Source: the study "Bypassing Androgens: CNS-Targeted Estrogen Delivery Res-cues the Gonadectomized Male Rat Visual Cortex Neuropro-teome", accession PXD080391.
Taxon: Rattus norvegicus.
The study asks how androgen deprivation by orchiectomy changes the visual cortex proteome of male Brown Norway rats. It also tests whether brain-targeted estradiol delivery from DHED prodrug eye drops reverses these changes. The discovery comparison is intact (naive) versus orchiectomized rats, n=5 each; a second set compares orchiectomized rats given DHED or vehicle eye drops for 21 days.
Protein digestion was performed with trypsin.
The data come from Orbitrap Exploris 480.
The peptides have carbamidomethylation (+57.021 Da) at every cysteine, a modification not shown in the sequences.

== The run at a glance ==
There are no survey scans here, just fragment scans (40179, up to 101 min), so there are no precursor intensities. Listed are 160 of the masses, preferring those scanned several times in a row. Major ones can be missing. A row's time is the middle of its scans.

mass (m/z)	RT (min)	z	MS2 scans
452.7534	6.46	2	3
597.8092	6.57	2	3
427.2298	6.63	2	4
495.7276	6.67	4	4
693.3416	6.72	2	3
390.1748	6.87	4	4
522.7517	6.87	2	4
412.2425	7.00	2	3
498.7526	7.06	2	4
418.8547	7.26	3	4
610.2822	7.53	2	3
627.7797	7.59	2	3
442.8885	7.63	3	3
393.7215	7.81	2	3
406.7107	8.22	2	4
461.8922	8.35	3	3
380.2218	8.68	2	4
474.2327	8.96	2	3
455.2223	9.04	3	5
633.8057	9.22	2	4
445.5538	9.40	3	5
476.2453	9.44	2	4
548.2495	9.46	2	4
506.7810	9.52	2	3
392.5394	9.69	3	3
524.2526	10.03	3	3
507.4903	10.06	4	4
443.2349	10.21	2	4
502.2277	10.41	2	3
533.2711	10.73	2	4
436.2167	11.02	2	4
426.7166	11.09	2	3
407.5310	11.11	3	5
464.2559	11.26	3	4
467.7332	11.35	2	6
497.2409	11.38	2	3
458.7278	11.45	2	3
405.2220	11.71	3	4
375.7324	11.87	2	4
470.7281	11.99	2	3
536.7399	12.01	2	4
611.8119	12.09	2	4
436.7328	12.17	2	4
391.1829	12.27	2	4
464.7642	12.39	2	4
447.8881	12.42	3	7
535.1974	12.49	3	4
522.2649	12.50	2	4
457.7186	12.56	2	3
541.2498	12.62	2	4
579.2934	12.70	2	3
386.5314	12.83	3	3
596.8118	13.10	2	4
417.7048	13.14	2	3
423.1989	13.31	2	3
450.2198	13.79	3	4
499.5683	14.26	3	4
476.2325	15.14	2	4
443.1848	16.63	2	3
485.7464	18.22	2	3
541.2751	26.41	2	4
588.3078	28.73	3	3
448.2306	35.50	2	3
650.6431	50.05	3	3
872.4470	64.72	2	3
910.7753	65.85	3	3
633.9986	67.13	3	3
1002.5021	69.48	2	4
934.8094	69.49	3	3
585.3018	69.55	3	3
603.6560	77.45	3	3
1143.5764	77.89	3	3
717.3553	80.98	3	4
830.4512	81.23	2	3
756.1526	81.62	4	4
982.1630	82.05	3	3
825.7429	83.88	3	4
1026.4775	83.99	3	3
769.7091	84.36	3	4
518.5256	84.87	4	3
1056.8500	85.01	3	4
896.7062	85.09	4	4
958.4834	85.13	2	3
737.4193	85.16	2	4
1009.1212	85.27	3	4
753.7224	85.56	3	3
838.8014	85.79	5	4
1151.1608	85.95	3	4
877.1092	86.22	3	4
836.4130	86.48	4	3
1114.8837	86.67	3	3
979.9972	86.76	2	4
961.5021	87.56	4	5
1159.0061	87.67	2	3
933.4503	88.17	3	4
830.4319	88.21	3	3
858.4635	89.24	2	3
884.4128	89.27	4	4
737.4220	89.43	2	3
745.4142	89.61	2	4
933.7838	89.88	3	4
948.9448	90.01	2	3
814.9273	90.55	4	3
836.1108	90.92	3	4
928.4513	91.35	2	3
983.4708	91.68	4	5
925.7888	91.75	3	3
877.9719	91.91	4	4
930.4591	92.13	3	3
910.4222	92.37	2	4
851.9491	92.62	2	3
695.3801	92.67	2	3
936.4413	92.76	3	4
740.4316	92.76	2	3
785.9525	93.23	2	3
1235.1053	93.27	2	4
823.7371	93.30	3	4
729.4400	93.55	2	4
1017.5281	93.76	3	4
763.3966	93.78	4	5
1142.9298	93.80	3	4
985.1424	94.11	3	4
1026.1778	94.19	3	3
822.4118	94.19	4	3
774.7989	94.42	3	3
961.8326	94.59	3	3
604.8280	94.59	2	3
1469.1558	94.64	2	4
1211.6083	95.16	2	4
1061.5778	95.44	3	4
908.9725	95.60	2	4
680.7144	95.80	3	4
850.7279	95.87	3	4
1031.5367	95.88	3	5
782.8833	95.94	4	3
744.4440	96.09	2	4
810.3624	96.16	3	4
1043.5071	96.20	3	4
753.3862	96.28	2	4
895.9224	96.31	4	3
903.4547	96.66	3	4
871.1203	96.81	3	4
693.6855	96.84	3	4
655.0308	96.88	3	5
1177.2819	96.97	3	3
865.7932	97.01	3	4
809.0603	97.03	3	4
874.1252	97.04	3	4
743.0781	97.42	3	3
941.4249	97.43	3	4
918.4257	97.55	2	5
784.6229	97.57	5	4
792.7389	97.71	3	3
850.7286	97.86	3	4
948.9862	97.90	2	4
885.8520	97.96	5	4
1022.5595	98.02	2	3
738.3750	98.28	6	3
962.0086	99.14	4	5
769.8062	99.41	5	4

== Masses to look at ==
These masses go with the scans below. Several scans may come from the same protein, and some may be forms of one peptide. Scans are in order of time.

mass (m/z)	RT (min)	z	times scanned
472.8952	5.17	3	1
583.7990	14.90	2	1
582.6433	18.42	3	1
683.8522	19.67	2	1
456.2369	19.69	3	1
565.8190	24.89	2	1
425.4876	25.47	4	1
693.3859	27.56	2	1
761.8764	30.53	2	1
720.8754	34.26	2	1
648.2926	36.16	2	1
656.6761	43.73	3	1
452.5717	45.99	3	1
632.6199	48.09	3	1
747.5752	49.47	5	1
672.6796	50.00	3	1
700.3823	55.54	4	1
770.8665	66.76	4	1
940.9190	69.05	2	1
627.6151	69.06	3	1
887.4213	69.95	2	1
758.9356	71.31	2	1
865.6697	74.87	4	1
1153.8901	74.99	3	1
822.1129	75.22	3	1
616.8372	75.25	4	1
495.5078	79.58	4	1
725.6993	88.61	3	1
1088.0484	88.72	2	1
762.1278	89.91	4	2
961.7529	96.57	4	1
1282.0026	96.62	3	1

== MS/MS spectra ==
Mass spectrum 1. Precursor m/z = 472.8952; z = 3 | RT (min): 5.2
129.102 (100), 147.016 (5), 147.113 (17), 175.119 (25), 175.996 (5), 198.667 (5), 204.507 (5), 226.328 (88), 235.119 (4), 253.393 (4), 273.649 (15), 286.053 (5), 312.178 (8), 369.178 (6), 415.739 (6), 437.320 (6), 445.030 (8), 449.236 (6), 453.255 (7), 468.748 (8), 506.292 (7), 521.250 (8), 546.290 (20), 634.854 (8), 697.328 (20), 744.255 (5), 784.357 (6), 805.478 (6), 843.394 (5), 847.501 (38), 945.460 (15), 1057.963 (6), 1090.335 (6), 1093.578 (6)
Call: RPAQEDSSPHHR [firm, 99%]
Ion assignments: 175.119 [y1], 546.290 [y4], 697.328 [b6], 273.649 [y4(2+)], 312.178 [y2], 453.255 [b4], 784.357 [b7], 449.236 [y3]

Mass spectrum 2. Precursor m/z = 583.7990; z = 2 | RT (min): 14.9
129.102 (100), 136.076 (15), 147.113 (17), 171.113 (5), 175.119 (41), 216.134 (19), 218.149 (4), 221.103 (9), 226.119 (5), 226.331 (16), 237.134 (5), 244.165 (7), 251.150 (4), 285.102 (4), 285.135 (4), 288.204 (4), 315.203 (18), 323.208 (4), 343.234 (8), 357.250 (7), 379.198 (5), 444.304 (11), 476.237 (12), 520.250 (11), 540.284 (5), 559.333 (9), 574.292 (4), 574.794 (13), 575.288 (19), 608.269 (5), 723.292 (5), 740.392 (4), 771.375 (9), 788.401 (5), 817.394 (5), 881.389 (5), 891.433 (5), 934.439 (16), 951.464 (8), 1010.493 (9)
Call: SKYNDDIRR [firm, 99%]
Ion assignments: 175.119 [y1], 575.288 [parent-NH3(2+)], 216.134 [b2], 934.439 [y7-NH3], 136.076 [imm Y], 574.794 [parent-H2O(2+)], 476.237 [y7(2+)], 444.304 [y3], 771.375 [y6-NH3], 559.333 [y4], 951.464 [y7], 540.284 [y8(2+)], 379.198 [b3], 723.292 [b6], 788.401 [y6], 608.269 [b5]

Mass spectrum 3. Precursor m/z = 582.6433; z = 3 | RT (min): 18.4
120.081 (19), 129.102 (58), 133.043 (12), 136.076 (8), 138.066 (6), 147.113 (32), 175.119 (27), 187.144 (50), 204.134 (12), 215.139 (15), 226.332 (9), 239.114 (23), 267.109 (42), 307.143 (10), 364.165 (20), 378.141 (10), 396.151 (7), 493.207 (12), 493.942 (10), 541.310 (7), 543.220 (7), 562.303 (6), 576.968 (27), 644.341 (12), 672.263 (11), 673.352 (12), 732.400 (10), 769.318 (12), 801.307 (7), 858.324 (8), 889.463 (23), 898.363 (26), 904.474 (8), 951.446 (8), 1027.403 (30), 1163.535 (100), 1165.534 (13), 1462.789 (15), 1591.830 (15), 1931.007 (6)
Call: HESLRPGGQSRPPTAR [good, 90%]
Ion assignments: 267.109 [b2], 175.119 [y1], 576.968 [parent-NH3(3+)], 239.114 [a2], 1462.789 [y14-NH3], 1591.830 [y15-NH3], 493.942 [y14(3+)], 541.310 [y5], 562.303 [y11(2+)]
Probably co-isolated: HEEFEEGCK (2+), giving 147.113 [y1], 307.143 [y2], 364.165 [y3], 396.151 [b3], 493.207 [y4], 543.220 [b4], 672.263 [b5], 769.318 [y6], 801.307 [b6], 858.324 [b7], 898.363 [y7], 1027.403 [y8]

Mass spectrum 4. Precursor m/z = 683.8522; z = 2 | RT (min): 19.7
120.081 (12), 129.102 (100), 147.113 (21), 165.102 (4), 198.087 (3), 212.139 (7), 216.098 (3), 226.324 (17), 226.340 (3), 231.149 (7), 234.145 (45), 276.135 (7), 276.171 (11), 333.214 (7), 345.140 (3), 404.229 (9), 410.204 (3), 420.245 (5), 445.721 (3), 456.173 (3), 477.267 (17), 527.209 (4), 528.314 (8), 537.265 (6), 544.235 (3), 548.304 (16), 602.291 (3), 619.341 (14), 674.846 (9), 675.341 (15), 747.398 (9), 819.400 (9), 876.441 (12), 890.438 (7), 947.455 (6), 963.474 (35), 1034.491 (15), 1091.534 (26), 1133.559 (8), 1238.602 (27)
Call: KFQSEQAAGSVSK [firm, 99%]
Ion assignments: 129.102 [y1-H2O], 234.145 [y2], 963.474 [y10], 1238.602 [y12], 1091.534 [y11], 147.113 [y1], 477.267 [y5], 548.304 [y6], 675.341 [parent-NH3(2+)], 1034.491 [b10], 619.341 [y7], 120.081 [imm F], 876.441 [y9], 276.171 [b2], 747.398 [y8], 404.229 [b3], 819.400 [b7], 674.846 [parent-H2O(2+)], 1133.559 [b11], 890.438 [b8], 333.214 [y3], 276.135 [internal-FQ], 537.265 [y11-H2O(2+)], 947.455 [b9], 420.245 [y4], 410.204 [b7(2+)], 602.291 [b5-H2O], 198.087 [internal-QS-H2O], 445.721 [b8(2+)], 216.098 [internal-QS], 345.140 [internal-QSE]

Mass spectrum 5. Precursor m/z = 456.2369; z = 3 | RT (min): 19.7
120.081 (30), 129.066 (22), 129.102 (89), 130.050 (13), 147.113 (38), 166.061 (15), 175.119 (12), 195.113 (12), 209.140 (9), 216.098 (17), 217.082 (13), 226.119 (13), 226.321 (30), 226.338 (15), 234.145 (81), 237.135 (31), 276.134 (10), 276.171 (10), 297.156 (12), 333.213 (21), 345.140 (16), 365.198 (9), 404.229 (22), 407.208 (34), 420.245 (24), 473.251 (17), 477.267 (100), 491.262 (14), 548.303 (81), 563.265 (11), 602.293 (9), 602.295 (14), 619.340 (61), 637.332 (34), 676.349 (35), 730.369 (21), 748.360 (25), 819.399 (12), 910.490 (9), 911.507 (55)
The same neutral mass as scan 4, at another charge and at about the same time. Shared peaks include scan 4's b7, y1, y2, y3, y4, y5, y6 and y7.
Call: KFQSEQAAGSVSK [firm, 99%]
Ion assignments: 477.267 [y5], 129.102 [y1-H2O], 548.303 [y6], 234.145 [y2], 619.340 [y7], 147.113 [y1], 120.081 [imm F], 748.360 [b6], 420.245 [y4], 129.066 [internal-AG], 404.229 [b3], 730.369 [y8-NH3], 333.213 [y3], 473.251 [b4-H2O], 216.098 [internal-QS], 345.140 [internal-QSE], 491.262 [b4], 217.082 [internal-SE], 819.399 [b7], 276.171 [b2], 276.134 [internal-FQ], 365.198 [y8-H2O(2+)], 602.293 [b5-H2O]

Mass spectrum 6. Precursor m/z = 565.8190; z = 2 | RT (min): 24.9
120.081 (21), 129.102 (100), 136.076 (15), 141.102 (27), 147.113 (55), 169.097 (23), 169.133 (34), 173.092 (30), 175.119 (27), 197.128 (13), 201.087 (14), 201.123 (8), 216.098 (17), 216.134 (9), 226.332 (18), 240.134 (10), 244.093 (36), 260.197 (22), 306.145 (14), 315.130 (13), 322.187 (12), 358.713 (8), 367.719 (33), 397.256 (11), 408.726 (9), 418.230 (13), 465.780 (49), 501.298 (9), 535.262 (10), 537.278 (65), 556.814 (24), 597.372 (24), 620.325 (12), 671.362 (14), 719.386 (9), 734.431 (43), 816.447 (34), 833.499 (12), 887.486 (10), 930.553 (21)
Call: EAPVHSLHLK [firm, 99%]
Ion assignments: 129.102 [y1-H2O], 147.113 [y1], 465.780 [y8(2+)], 734.431 [y6], 367.719 [y6(2+)], 173.092 [a2], 556.814 [parent-H2O(2+)], 597.372 [y5], 260.197 [y2], 930.553 [y8], 201.087 [b2], 671.362 [internal-PVHSLH], 833.499 [y7], 397.256 [y3], 501.298 [y9(2+)], 358.713 [y6-H2O(2+)]

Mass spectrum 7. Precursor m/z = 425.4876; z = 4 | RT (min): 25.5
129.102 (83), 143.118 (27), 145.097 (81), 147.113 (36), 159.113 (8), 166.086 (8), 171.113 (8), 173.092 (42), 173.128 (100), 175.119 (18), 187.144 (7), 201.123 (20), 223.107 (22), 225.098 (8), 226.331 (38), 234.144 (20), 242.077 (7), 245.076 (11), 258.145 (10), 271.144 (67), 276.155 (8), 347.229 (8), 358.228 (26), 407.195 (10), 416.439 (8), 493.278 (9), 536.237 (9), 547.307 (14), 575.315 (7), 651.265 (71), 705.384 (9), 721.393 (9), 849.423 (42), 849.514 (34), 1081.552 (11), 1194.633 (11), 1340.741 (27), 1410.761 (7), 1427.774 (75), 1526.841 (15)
Call: TAVSHRPGAFKAELSK [good, 90%]
Ion assignments: 129.102 [y1-H2O], 145.097 [a2], 1427.774 [y13], 173.092 [b2], 147.113 [y1], 1340.741 [y12], 234.144 [y2], 1526.841 [y14], 547.307 [y5], 258.145 [internal-AVS], 705.384 [y13-H2O(2+)], 347.229 [y3]

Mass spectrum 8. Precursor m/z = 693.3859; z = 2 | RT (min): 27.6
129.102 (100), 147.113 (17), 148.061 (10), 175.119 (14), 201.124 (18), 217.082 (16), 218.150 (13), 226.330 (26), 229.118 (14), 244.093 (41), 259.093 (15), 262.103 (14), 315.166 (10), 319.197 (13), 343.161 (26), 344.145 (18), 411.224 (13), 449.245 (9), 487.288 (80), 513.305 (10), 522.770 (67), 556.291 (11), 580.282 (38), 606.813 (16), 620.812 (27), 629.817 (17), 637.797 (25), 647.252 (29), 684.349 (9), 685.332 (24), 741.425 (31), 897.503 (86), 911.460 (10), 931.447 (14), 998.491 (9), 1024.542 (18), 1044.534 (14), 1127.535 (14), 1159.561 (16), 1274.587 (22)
Call: SSSVKPVVDPATAK [firm, 99%]
Ion assignments: 129.102 [y1-H2O], 897.503 [y9], 487.288 [y5], 244.093 [b3-H2O], 343.161 [b4-H2O], 201.124 [y2-NH3], 147.113 [y1], 262.103 [b3], 319.197 [y3], 218.150 [y2], 411.224 [internal-PVVD], 513.305 [y10(2+)]

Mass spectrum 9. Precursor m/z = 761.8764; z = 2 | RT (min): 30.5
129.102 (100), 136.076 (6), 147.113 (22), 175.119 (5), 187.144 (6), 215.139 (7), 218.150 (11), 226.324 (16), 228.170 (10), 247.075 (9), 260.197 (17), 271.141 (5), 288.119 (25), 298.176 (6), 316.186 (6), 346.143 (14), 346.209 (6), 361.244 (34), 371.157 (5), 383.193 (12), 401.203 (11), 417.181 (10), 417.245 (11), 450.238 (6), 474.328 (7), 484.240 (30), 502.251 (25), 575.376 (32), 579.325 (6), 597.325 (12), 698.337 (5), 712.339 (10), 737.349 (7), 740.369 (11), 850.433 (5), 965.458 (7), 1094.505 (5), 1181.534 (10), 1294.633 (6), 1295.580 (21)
Call: VKNSEDLSAETMAK [firm, 99%]
Ion assignments: 129.102 [y1-H2O], 288.119 [internal-SAE], 147.113 [y1], 1295.580 [y12], 401.203 [internal-LSAE], 218.150 [y2], 1181.534 [y11], 228.170 [b2], 712.339 [y13(2+)], 965.458 [y9], 737.349 [y7], 450.238 [y4], 1094.505 [y10], 850.433 [y8]

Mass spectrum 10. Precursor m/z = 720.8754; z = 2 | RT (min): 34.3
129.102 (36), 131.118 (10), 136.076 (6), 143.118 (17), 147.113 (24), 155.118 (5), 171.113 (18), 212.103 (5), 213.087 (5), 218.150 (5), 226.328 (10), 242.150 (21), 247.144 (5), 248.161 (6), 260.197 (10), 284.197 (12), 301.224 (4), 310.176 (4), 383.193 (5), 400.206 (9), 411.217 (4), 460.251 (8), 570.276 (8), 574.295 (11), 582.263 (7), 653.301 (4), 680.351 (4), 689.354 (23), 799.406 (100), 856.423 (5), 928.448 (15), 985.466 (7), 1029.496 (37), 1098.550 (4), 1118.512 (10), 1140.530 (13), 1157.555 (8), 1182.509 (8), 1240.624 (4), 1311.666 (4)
Call: GLLQTEPQNNQAK [firm, 99%]
Ion assignments: 799.406 [y7], 1029.496 [y9], 129.102 [y1-H2O], 147.113 [y1], 242.150 [internal-LQ], 171.113 [b2], 143.118 [a2], 928.448 [y8], 1140.530 [y10-NH3], 284.197 [b3], 574.295 [y5], 400.206 [y7(2+)], 1157.555 [y10], 570.276 [y10-H2O(2+)], 460.251 [y4], 582.263 [internal-PQNNQ], 218.150 [y2], 653.301 [internal-PQNNQA]
Probably co-isolated: KAAALEAMKDYTK (2+), giving 248.161 [y2], 856.423 [y7], 985.466 [y8], 1098.550 [y9], 1240.624 [y11], 1311.666 [y12]

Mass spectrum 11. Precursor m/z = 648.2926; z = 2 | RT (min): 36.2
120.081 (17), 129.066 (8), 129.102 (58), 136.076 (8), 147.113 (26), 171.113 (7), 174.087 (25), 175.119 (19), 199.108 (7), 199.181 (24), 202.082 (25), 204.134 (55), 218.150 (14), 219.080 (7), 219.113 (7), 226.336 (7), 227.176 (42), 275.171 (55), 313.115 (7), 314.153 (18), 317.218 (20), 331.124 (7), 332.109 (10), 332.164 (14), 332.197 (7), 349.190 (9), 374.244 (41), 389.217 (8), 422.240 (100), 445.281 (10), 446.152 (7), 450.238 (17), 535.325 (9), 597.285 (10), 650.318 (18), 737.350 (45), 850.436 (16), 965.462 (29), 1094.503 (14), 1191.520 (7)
Relative to scan 9, the neutral mass is about 227.17 Da lighter. Recurring here: that scan's y1, y2, y4, y7, y8, y9 and y10.
Call: NSEDLSAETMAK [firm, 99%]
Ion assignments: 129.102 [y1-H2O], 737.350 [y7], 965.462 [y9], 147.113 [y1], 202.082 [b2], 174.087 [a2], 650.318 [y6], 450.238 [y4], 850.436 [y8], 332.164 [y3-NH3], 1094.503 [y10], 218.150 [y2], 332.109 [internal-SED], 349.190 [y3], 313.115 [b3-H2O], 446.152 [b4], 331.124 [b3]

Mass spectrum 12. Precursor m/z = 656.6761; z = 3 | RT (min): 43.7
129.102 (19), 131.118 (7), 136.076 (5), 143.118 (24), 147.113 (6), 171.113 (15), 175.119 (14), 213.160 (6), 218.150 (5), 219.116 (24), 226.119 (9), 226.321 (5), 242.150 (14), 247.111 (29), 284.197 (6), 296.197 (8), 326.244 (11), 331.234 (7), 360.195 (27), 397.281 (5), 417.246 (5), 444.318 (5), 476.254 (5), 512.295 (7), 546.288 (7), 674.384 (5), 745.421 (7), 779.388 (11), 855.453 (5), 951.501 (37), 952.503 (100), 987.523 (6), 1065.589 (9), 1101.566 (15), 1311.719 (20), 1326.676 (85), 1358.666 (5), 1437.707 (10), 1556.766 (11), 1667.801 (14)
Against scan 10, the neutral mass is about 527.27 Da heavier. The peaks in common include that scan's b2 and b3. Moved by the same mass: scan 10's y1 to 674.384 (y5 here), y2 to 745.421 (y6 here), y4 to 987.523 (y8 here), y5 to 1101.566 (y9 here), y7 to 1326.676 (y11 here).
Call: GLLQTEPQNNQAKELER [firm, 99%]
Ion assignments: 1326.676 [y11], 143.118 [a2], 171.113 [b2], 1101.566 [y9], 1667.801 [y14-NH3], 175.119 [y1], 1556.766 [y13], 1437.707 [y12-H2O], 546.288 [y4], 745.421 [y6], 284.197 [b3], 987.523 [y8], 417.246 [y3], 674.384 [y5]

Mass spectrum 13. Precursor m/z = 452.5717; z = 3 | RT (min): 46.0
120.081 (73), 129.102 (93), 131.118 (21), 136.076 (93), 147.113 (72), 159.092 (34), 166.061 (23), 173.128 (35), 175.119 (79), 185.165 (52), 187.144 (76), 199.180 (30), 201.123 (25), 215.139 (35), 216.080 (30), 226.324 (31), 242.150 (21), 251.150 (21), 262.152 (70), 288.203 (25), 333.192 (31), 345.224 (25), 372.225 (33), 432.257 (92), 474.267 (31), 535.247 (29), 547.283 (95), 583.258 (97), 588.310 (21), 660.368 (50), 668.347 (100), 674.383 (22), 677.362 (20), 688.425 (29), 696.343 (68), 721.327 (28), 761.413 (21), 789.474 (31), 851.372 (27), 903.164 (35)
Call: VSAMLDHSNLIR [tentative, 60%]
Ion assignments: 175.119 [y1], 288.203 [y2]

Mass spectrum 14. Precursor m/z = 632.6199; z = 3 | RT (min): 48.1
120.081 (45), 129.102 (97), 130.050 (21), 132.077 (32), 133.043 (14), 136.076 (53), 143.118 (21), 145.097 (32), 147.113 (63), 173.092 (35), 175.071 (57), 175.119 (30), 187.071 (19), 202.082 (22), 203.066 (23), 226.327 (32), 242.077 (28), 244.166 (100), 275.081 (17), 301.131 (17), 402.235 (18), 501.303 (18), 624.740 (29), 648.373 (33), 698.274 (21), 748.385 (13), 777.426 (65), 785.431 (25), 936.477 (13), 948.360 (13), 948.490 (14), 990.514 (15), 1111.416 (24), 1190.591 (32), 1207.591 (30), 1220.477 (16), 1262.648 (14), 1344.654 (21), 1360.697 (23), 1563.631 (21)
Call: NCTCGLAEELEKEQSK [good, 90%]
Ion assignments: 129.102 [y1-H2O], 147.113 [y1], 173.092 [y3-NH3(2+)], 1190.591 [y10], 1360.697 [y12], 275.081 [b2], 990.514 [y8], 133.043 [imm C(cam)], 748.385 [y6]

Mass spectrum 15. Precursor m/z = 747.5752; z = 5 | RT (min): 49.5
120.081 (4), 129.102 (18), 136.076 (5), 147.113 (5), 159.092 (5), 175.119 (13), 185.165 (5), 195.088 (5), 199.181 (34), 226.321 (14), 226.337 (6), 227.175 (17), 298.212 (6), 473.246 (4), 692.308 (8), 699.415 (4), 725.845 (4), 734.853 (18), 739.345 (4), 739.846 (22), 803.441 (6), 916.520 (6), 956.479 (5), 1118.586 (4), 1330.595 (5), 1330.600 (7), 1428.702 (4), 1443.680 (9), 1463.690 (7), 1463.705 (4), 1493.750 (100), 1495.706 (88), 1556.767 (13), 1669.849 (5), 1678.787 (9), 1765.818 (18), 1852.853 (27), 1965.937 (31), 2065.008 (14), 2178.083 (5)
Call: LIAASSRPSQSGSEGQLVLSSSQSEESDLGEEGKKR [good, 90%]
Ion assignments: 199.181 [a2], 1965.937 [y18], 1852.853 [y17], 1765.818 [y16], 227.175 [b2], 2065.008 [y19], 1556.767 [b16], 175.119 [y1], 1678.787 [y15], 1463.690 [y13], 916.520 [y8], 298.212 [b3], 803.441 [y7], 1669.849 [b17], 2178.083 [y20], 699.415 [b7], 1428.702 [b15], 1118.586 [y10]

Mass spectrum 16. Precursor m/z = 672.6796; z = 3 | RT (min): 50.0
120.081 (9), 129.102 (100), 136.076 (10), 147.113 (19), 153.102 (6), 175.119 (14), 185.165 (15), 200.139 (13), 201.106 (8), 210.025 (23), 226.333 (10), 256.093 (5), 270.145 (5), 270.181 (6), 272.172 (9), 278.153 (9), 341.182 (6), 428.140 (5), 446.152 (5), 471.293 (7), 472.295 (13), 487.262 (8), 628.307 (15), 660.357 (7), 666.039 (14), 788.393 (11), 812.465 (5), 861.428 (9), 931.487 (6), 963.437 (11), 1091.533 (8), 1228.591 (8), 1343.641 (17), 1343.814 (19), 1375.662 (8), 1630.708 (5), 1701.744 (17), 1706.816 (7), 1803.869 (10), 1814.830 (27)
Call: LVPMTVFHKTDSEDLQR [firm, 99%]
Ion assignments: 185.165 [a2], 175.119 [y1], 788.393 [y13(2+)], 963.437 [y8], 1803.869 [y15], 120.081 [imm F], 1375.662 [y11], 1228.591 [y10], 1091.533 [y9], 1706.816 [y14]

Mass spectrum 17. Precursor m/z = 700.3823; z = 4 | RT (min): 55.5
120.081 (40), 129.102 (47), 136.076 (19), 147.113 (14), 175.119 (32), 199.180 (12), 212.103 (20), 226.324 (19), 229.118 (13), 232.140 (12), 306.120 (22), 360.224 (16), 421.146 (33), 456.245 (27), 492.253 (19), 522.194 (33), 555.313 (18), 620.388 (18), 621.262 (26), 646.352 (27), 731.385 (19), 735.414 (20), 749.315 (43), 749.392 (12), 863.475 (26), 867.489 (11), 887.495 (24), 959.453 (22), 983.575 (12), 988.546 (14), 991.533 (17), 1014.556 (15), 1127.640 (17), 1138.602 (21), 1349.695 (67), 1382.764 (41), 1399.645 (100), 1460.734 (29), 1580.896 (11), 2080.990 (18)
Call: ILRPGGCLFLKEPVETTGVNNDKIK [good, 90%]
Ion assignments: 129.102 [y1-H2O], 120.081 [imm F], 887.495 [y8], 555.313 [b10-H2O(2+)], 1127.640 [b10], 1014.556 [b9], 988.546 [y9], 147.113 [y1], 199.180 [a2], 867.489 [b8], 1580.896 [b14]

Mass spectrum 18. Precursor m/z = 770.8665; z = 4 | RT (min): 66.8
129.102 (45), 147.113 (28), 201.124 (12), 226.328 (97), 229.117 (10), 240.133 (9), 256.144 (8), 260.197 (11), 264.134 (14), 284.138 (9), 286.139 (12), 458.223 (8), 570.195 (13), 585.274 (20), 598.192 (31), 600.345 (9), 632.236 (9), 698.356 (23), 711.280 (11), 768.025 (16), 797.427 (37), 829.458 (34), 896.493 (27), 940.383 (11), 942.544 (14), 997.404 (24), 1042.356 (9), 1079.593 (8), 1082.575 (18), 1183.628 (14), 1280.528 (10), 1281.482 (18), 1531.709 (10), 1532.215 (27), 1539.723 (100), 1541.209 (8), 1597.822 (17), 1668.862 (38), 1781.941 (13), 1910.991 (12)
Call: ESGDHEEEEKEIAALEGERPLPVEMEK [tentative, 60%]
Ion assignments: 129.102 [y1-H2O], 1668.862 [y15], 147.113 [y1], 698.356 [y12-H2O(2+)], 1281.482 [b11-H2O], 1597.822 [y14], 1781.941 [y16], 1910.991 [y17], 1042.356 [b9]
Probably co-isolated: DLGATWVVLGHSER (2+), giving 229.117 [b2], 286.139 [b3], 458.223 [b5], 585.274 [y5], 797.427 [y7], 896.493 [y8], 1082.575 [y9]

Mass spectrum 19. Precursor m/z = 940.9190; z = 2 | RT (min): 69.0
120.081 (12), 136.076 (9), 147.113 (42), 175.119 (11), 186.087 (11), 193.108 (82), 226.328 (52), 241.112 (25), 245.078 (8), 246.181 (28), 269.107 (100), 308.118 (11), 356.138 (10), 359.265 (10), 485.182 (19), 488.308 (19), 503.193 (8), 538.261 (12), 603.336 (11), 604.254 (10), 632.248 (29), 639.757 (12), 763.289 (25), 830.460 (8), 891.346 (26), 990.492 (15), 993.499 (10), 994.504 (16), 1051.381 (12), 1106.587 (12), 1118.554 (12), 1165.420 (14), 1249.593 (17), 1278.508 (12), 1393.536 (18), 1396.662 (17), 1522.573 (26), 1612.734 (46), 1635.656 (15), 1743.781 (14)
Call: HMSEFMQCNLDELVK [firm, 99%]
Ion assignments: 269.107 [b2], 1612.734 [y13], 147.113 [y1], 632.248 [b5], 246.181 [y2], 891.346 [b7], 1522.573 [b12], 241.112 [a2], 763.289 [b6], 488.308 [y4], 485.182 [b4], 1393.536 [b11], 1396.662 [y11], 1249.593 [y10], 990.492 [y8], 1635.656 [b13], 1743.781 [y14], 1165.420 [b9], 1051.381 [b8], 1118.554 [y9], 639.757 [b10(2+)], 1278.508 [b10], 120.081 [imm F], 603.336 [y5], 359.265 [y3], 356.138 [b3], 604.254 [a5], 503.193 [internal-CNLD], 830.460 [y7], 245.078 [internal-DE]

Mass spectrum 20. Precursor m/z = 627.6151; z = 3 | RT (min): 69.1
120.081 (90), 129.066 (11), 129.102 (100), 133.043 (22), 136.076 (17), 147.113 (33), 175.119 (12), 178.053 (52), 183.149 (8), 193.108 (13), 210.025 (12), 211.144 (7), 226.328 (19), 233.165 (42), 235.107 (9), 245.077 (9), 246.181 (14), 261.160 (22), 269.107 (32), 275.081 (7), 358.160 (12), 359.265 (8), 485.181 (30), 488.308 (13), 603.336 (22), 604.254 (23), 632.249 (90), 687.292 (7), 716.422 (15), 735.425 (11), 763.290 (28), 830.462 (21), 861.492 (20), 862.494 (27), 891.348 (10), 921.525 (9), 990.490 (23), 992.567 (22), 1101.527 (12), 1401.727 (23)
Same neutral mass as scan 19, at another charge and at about the same time. The peaks in common include scan 19's b7, y1, y2, y3, y4, y5, y7 and y8.
Call: HMSEFMQCNLDELVK [firm, 99%]
Ion assignments: 129.102 [y1-H2O], 120.081 [imm F], 632.249 [b5], 147.113 [y1], 269.107 [b2], 485.181 [b4], 763.290 [b6], 990.490 [y8], 604.254 [a5], 603.336 [y5], 133.043 [imm C(cam)], 830.462 [y7], 716.422 [y6], 246.181 [y2], 488.308 [y4], 1101.527 [y9-NH3], 358.160 [internal-LDE], 891.348 [b7], 245.077 [internal-DE], 359.265 [y3], 275.081 [internal-CN]

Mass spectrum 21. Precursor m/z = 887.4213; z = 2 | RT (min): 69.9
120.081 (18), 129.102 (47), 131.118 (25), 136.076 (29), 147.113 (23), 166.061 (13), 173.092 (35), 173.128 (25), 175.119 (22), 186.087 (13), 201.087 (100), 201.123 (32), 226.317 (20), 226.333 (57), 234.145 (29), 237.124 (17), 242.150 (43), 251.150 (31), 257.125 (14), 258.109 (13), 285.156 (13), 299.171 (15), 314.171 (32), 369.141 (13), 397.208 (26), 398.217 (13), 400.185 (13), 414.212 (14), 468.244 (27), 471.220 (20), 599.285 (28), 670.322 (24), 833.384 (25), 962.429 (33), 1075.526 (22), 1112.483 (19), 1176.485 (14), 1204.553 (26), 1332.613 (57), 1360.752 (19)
Call: AELQGAEIEYAMAYSK [firm, 99%]
Ion assignments: 201.087 [b2], 1332.613 [y12], 129.102 [y1-H2O], 242.150 [internal-LQ], 173.092 [a2], 962.429 [y8], 314.171 [b3], 136.076 [imm Y], 234.145 [y2], 599.285 [y5], 468.244 [y4], 1204.553 [y10], 397.208 [y3], 833.384 [y7], 670.322 [y6], 147.113 [y1], 299.171 [internal-LQG], 257.125 [internal-QGA], 186.087 [internal-QG], 258.109 [internal-GAE]

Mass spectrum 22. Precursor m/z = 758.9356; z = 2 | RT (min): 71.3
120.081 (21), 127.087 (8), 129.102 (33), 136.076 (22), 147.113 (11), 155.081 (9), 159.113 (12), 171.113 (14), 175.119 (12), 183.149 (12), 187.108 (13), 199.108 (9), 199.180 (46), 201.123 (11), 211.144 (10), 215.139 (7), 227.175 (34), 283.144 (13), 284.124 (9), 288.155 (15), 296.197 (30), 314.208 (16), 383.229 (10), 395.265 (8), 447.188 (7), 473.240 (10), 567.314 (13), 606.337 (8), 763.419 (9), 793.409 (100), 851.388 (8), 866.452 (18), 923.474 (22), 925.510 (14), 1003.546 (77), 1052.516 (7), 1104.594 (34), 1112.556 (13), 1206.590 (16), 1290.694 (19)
Call: LLSVTPIPEGYSIK [firm, 99%]
Ion assignments: 793.409 [y7], 1003.546 [y9], 199.180 [a2], 1104.594 [y10], 227.175 [b2], 129.102 [y1-H2O], 296.197 [b3-H2O], 136.076 [imm Y], 1290.694 [y12], 314.208 [b3], 288.155 [internal-SVT], 171.113 [internal-TP-CO], 187.108 [internal-SV], 567.314 [y5], 159.113 [internal-SV-CO], 183.149 [internal-PI-CO], 201.123 [internal-LS], 147.113 [y1], 211.144 [internal-PI], 284.124 [internal-PEG], 199.108 [internal-TP], 395.265 [b4-H2O], 447.188 [internal-PEGY]
Probably co-isolated: FYGPEGPYGVFAGR (2+), giving 175.119 [y1], 606.337 [y6], 866.452 [y8], 923.474 [y9], 1052.516 [y10], 1206.590 [y12]

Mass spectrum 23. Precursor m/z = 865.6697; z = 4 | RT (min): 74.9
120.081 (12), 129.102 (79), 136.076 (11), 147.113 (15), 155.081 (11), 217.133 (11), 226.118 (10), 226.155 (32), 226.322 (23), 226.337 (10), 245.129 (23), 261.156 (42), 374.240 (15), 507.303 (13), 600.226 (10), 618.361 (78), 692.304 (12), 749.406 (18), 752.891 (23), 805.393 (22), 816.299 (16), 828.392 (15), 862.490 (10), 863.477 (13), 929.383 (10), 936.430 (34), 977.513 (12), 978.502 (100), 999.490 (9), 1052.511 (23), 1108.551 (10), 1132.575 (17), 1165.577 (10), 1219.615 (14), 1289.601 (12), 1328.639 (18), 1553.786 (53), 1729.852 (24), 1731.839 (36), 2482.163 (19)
Call: IKQHLENDPGSNEDTDIPKGYMDLMPFINK [firm, 99%]
Ion assignments: 978.502 [b8], 129.102 [y1-H2O], 618.361 [y5], 1553.786 [y13], 261.156 [y2], 226.155 [internal-PK], 245.129 [internal-PF], 2482.163 [y22], 749.406 [y6], 1328.639 [y11], 1132.575 [b10], 374.240 [y3], 828.392 [b22(3+)], 147.113 [y1], 1219.615 [b11], 863.477 [b7], 507.303 [b4], 977.513 [y8], 120.081 [imm F], 692.304 [internal-PKGYMD], 217.133 [internal-PF-CO], 136.076 [imm Y], 155.081 [internal-PG], 1108.551 [y9], 600.226 [internal-PGSNED], 862.490 [y7], 999.490 [y17(2+)]

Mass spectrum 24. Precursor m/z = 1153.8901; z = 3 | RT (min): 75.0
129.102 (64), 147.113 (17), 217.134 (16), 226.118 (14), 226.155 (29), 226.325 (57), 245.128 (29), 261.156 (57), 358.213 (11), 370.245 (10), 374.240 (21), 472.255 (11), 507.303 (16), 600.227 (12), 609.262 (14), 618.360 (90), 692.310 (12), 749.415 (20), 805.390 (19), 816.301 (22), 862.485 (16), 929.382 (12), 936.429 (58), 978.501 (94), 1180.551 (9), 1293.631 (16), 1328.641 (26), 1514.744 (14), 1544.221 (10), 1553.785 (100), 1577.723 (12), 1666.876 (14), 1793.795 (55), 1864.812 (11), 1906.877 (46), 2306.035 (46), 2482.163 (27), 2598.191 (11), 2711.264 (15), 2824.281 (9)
The same neutral mass as scan 23, in a different charge state and at about the same time. The peaks in common include that scan's y1, y2, y3, y5, y7, y11, y13 and y22.
Call: IKQHLENDPGSNEDTDIPKGYMDLMPFINK [good, 90%]
Ion assignments: 1553.785 [y13], 978.501 [b8], 618.360 [y5], 129.102 [y1-H2O], 261.156 [y2], 1793.795 [b16], 1906.877 [b17], 245.128 [internal-PF], 226.155 [internal-PK], 2482.163 [y22], 1328.641 [y11], 374.240 [y3], 147.113 [y1], 217.134 [internal-PF-CO], 507.303 [b4], 862.485 [y7], 2711.264 [b24], 1666.876 [y14], 1577.723 [b14], 692.310 [internal-PKGYMD], 600.227 [internal-PGSNED], 472.255 [internal-PFIN], 2598.191 [b23], 358.213 [internal-PFI], 370.245 [b3], 2824.281 [b25-H2O]

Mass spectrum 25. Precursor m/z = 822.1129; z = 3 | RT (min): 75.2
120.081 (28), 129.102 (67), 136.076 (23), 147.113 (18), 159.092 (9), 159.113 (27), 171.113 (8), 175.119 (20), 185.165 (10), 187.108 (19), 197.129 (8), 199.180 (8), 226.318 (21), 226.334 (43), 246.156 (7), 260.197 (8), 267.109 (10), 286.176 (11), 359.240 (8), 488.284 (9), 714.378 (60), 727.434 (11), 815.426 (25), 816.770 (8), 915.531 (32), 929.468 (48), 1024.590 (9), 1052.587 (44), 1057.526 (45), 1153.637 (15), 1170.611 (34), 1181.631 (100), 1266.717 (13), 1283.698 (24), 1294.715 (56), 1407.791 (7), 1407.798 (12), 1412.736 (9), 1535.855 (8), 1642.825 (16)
Call: KGIQFLVEHELLQNTPEEIAR [firm, 99%]
Ion assignments: 1181.631 [b10], 714.378 [y6], 1294.715 [b11], 929.468 [y8], 1057.526 [y9], 1052.587 [b9], 1170.611 [y10], 915.531 [b8], 120.081 [imm F], 815.426 [y7], 1283.698 [y11], 175.119 [y1], 1153.637 [a10], 1266.717 [a11], 1407.798 [b12], 267.109 [internal-EH], 1412.736 [y12], 1024.590 [a9], 488.284 [y4], 171.113 [internal-GI], 359.240 [y3], 1535.855 [b13], 246.156 [y2]

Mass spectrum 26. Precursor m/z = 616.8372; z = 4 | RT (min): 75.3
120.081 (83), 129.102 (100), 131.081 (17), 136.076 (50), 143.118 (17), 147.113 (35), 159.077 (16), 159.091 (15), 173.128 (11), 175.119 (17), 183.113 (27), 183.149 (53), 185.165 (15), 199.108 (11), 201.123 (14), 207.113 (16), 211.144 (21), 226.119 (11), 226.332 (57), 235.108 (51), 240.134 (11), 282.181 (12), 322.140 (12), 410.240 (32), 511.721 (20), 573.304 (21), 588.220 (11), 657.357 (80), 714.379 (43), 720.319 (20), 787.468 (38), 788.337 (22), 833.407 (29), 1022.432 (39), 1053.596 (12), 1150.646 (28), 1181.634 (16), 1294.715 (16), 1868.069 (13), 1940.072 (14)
The same neutral mass as scan 25, in a different charge state and at about the same time. Recurring here: that scan's b10, b11, y1 and y6.
Call: KGIQFLVEHELLQNTPEEIAR [tentative, 60%]
Ion assignments: 120.081 [imm F], 714.379 [y6], 410.240 [b4-NH3], 175.119 [y1], 1181.634 [b10], 1294.715 [b11], 282.181 [b3-NH3]

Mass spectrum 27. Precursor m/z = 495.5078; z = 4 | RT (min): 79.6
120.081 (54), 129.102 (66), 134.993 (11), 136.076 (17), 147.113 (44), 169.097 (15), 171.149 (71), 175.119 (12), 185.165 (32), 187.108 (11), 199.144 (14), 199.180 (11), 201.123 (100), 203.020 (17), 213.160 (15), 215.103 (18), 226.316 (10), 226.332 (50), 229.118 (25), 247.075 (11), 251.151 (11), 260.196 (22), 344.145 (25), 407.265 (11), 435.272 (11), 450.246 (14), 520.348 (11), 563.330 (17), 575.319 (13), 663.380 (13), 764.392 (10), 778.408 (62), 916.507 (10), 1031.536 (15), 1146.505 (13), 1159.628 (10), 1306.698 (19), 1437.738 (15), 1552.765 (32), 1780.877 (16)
Call: VVDLDMFKDHCVLFLK [firm, 99%]
Ion assignments: 171.149 [a2], 129.102 [y1-H2O], 120.081 [imm F], 147.113 [y1], 1552.765 [y12], 344.145 [internal-DLD], 260.196 [y2], 1306.698 [y10], 1780.877 [y14], 1437.738 [y11], 1031.536 [y8], 199.144 [b2], 450.246 [y7-NH3(2+)], 407.265 [y3], 520.348 [y4], 1159.628 [y9], 916.507 [y7]

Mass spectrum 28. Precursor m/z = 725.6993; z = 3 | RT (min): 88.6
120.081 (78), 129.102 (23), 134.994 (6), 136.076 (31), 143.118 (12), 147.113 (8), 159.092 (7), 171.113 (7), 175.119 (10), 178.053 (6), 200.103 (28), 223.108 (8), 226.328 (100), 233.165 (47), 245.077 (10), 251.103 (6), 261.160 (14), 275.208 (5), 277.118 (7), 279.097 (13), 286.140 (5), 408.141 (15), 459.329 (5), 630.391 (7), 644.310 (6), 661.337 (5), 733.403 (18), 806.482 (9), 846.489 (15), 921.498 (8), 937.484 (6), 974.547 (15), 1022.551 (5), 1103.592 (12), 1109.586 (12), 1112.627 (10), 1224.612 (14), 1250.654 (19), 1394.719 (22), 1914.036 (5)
Call: FLYDELGLDSTDAFEALKK [firm, 99%]
Ion assignments: 120.081 [imm F], 233.165 [a2], 136.076 [imm Y], 129.102 [y1-H2O], 1394.719 [y13], 408.141 [internal-YDE], 1224.612 [y11], 261.160 [b2], 279.097 [internal-YD], 1109.586 [y10], 143.118 [internal-LG-CO], 245.077 [internal-DE], 806.482 [y7], 147.113 [y1], 921.498 [y8], 171.113 [internal-LG], 277.118 [internal-FE], 251.103 [internal-YD-CO], 286.140 [internal-GLD], 459.329 [y4], 1022.551 [y9], 275.208 [y2]

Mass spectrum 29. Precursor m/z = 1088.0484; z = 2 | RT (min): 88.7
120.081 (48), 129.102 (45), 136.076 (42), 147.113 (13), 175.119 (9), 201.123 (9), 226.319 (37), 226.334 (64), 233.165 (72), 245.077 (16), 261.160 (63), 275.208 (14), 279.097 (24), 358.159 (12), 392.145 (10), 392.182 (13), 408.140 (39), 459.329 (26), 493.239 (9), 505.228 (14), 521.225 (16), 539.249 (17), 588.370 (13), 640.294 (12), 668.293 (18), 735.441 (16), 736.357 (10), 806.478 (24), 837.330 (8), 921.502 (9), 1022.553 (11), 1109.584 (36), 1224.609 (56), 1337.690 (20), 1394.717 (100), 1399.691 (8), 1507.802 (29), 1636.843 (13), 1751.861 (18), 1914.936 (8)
The same neutral mass as scan 28, at another charge and at about the same time. Shared peaks include that scan's y2, y4, y7, y8, y9, y10, y11 and y13.
Call: FLYDELGLDSTDAFEALKK [firm, 99%]
Ion assignments: 1394.717 [y13], 233.165 [a2], 261.160 [b2], 1224.609 [y11], 120.081 [imm F], 129.102 [y1-H2O], 136.076 [imm Y], 408.140 [internal-YDE], 1109.584 [y10], 1507.802 [y14], 459.329 [y4], 806.478 [y7], 279.097 [internal-YD], 1337.690 [y12], 668.293 [b5], 1751.861 [y16], 539.249 [b4], 245.077 [internal-DE], 521.225 [internal-LYDE], 735.441 [y6], 275.208 [y2], 1636.843 [y15], 147.113 [y1], 588.370 [y5], 392.182 [internal-LYD], 640.294 [a5], 358.159 [internal-DEL], 1022.553 [y9], 921.502 [y8], 1914.936 [y17]

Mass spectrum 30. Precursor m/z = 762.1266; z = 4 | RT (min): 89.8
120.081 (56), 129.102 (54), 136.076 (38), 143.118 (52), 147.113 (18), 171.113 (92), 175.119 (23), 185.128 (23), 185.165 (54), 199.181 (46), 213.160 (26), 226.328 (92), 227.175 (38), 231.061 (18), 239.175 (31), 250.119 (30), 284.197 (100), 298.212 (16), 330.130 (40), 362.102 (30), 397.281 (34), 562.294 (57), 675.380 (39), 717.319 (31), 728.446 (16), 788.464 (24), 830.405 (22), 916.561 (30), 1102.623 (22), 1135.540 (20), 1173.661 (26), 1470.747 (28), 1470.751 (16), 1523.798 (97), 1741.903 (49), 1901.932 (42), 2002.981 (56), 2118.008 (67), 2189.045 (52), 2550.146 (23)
Call: VAILVDDMADTCGTICHAADKLLSAGATR [firm, 99%]
Ion assignments: 284.197 [b3], 171.113 [b2], 2118.008 [y20], 562.294 [y6], 2002.981 [y19], 185.165 [internal-LV-CO], 2189.045 [y21], 143.118 [a2], 1741.903 [y17], 199.181 [internal-IL-CO], 1901.932 [y18], 330.130 [internal-VDD], 675.380 [y7], 227.175 [internal-IL], 397.281 [b4], 916.561 [y9], 362.102 [internal-DDM], 1470.747 [y14], 213.160 [internal-LV], 1173.661 [y12], 788.464 [y8], 185.128 [internal-AI], 2550.146 [y24], 175.119 [y1], 1102.623 [y11], 231.061 [internal-DD], 298.212 [internal-AIL]

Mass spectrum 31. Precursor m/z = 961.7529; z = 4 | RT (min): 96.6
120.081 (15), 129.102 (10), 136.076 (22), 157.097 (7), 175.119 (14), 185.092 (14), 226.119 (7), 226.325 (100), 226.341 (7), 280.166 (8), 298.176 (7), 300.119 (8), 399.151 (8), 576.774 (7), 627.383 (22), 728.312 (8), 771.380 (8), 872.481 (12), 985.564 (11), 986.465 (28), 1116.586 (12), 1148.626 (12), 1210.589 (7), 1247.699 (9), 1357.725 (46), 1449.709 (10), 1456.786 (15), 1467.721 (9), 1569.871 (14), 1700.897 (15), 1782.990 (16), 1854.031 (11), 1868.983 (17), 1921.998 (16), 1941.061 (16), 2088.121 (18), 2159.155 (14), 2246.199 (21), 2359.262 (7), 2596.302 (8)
Call: TLHSQGFSQPSLTTLSAFSAGGVLVGALCNSKPELLR [good, 90%]
Ion assignments: 1357.725 [y12], 986.465 [b9], 627.383 [y5], 2246.199 [y22], 2088.121 [y20], 1782.990 [y17], 1941.061 [y19], 1456.786 [y13], 120.081 [imm F], 185.092 [internal-PS], 1569.871 [y14], 2159.155 [y21], 175.119 [y1], 1116.586 [y9], 1854.031 [y18], 129.102 [internal-GV-CO], 1467.721 [b14-H2O], 280.166 [internal-PSL-H2O], 771.380 [b7], 576.774 [b11-H2O(2+)], 2359.262 [y23], 298.176 [internal-PSL], 157.097 [internal-GV], 226.119 [internal-QP]

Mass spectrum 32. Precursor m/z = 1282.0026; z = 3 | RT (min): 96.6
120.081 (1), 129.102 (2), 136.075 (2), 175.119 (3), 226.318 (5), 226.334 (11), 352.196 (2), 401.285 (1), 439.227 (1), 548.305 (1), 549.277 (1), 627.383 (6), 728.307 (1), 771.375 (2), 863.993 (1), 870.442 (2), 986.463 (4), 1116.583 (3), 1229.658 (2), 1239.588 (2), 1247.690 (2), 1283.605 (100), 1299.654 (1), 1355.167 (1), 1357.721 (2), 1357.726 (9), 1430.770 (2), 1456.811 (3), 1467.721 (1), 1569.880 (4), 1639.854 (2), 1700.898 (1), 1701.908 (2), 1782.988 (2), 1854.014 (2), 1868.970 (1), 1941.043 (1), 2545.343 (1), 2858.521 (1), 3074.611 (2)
Same neutral mass as scan 31, in a different charge state and at about the same time. Shared peaks include that scan's y5, y9, y12, y13, y14, y17, y18 and y19.
Call: TLHSQGFSQPSLTTLSAFSAGGVLVGALCNSKPELLR [good, 90%]
Ion assignments: 1357.726 [y12], 627.383 [y5], 986.463 [b9], 1569.880 [y14], 1456.811 [y13], 175.119 [y1], 1116.583 [y9], 1229.658 [y10], 352.196 [b3], 771.375 [b7], 1854.014 [y18], 870.442 [b17-NH3(2+)], 1782.988 [y17], 1941.043 [y19], 549.277 [b5-H2O], 439.227 [b4], 401.285 [y3], 120.081 [imm F], 1299.654 [b27-NH3(2+)], 1467.721 [b14-H2O], 2858.521 [y28]

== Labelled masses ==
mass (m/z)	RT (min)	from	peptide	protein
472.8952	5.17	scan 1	RPAQEDSSPHHR	Ccdc85a
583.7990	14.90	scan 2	SKYNDDIRR	Fis1
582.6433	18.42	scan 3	HESLRPGGQSRPPTAR	Appl1
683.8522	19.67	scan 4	KFQSEQAAGSVSK	Fis1
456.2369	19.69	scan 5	KFQSEQAAGSVSK	Fis1
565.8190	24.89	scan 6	EAPVHSLHLK	Adissp
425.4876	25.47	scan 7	TAVSHRPGAFKAELSK	Mydgf
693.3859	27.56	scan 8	SSSVKPVVDPATAK	Ciapin1
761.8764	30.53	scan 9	VKNSEDLSAETMAK	Ppme1
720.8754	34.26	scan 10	GLLQTEPQNNQAK	Fis1
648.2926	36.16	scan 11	NSEDLSAETMAK	Ppme1
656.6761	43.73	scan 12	GLLQTEPQNNQAKELER	Fis1
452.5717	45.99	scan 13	VSAMLDHSNLIR (uncertain)	Ccdc85a, if the peptide is right
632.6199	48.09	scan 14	NCTCGLAEELEKEQSK	Ciapin1
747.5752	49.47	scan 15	LIAASSRPSQSGSEGQLVLSSSQSEESDLGEEGKKR	Appl1
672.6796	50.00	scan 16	LVPMTVFHKTDSEDLQR	Prepl
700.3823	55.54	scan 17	ILRPGGCLFLKEPVETTGVNNDKIK	Ciapin1
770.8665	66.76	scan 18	ESGDHEEEEKEIAALEGERPLPVEMEK (uncertain)	Hdgf, if the peptide is right
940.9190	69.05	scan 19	HMSEFMQCNLDELVK	Psma1
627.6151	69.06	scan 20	HMSEFMQCNLDELVK	Psma1
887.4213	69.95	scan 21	AELQGAEIEYAMAYSK	Mydgf
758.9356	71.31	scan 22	LLSVTPIPEGYSIK	Adissp
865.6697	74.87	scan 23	IKQHLENDPGSNEDTDIPKGYMDLMPFINK	Txnl1
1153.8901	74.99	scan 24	IKQHLENDPGSNEDTDIPKGYMDLMPFINK	Txnl1
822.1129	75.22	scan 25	KGIQFLVEHELLQNTPEEIAR	Cyth2
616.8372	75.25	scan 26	KGIQFLVEHELLQNTPEEIAR (uncertain)	Cyth2, if the peptide is right
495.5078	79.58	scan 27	VVDLDMFKDHCVLFLK	Prepl
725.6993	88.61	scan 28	FLYDELGLDSTDAFEALKK	Prepl
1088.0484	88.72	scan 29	FLYDELGLDSTDAFEALKK	Prepl
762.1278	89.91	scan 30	VAILVDDMADTCGTICHAADKLLSAGATR	Prps1
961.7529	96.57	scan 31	TLHSQGFSQPSLTTLSAFSAGGVLVGALCNSKPELLR	Prepl
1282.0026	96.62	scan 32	TLHSQGFSQPSLTTLSAFSAGGVLVGALCNSKPELLR	Prepl

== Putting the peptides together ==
- Scans 2, 4, 5, 10 and 12: 4 peptides of Mitochondrial fission 1 protein (Fis1, P84817). These scans cover residues 20-32, 45-53 and 96-112 of its 152 residues.
- Scans 3 and 15: 2 peptides of Adaptor protein, phosphotyrosine interacting with PH domain and leucine zipper 1 (Appl1, D3ZWA8). These scans cover residues 408-423 and 667-702 of its 706 residues.
- Scans 6 and 22: 2 peptides of Adipose-secreted signaling protein (Adissp, Q4KM45). These scans cover residues 82-105 of its 174 residues.
- Scans 7 and 21: 2 peptides of Myeloid-derived growth factor (Mydgf, A0A8I5ZTQ0). These scans cover residues 103-118 and 139-154 of its 166 residues.
- Scans 8, 14 and 17: 3 peptides of Anamorsin (Ciapin1, Q5XID1). These scans cover residues 86-110, 181-194 and 246-261 of its 309 residues.
- Scans 9 and 11: 2 peptides of Protein phosphatase methylesterase 1 (Ppme1, Q4FZT2). These scans cover residues 120-133 of its 386 residues.
- Scans 16, 27, 28, 29, 31 and 32: 4 peptides of Prolyl endopeptidase-like (Prepl, Q5HZA6). These scans cover residues 348-363, 454-470, 540-576 and 704-722 of its 726 residues.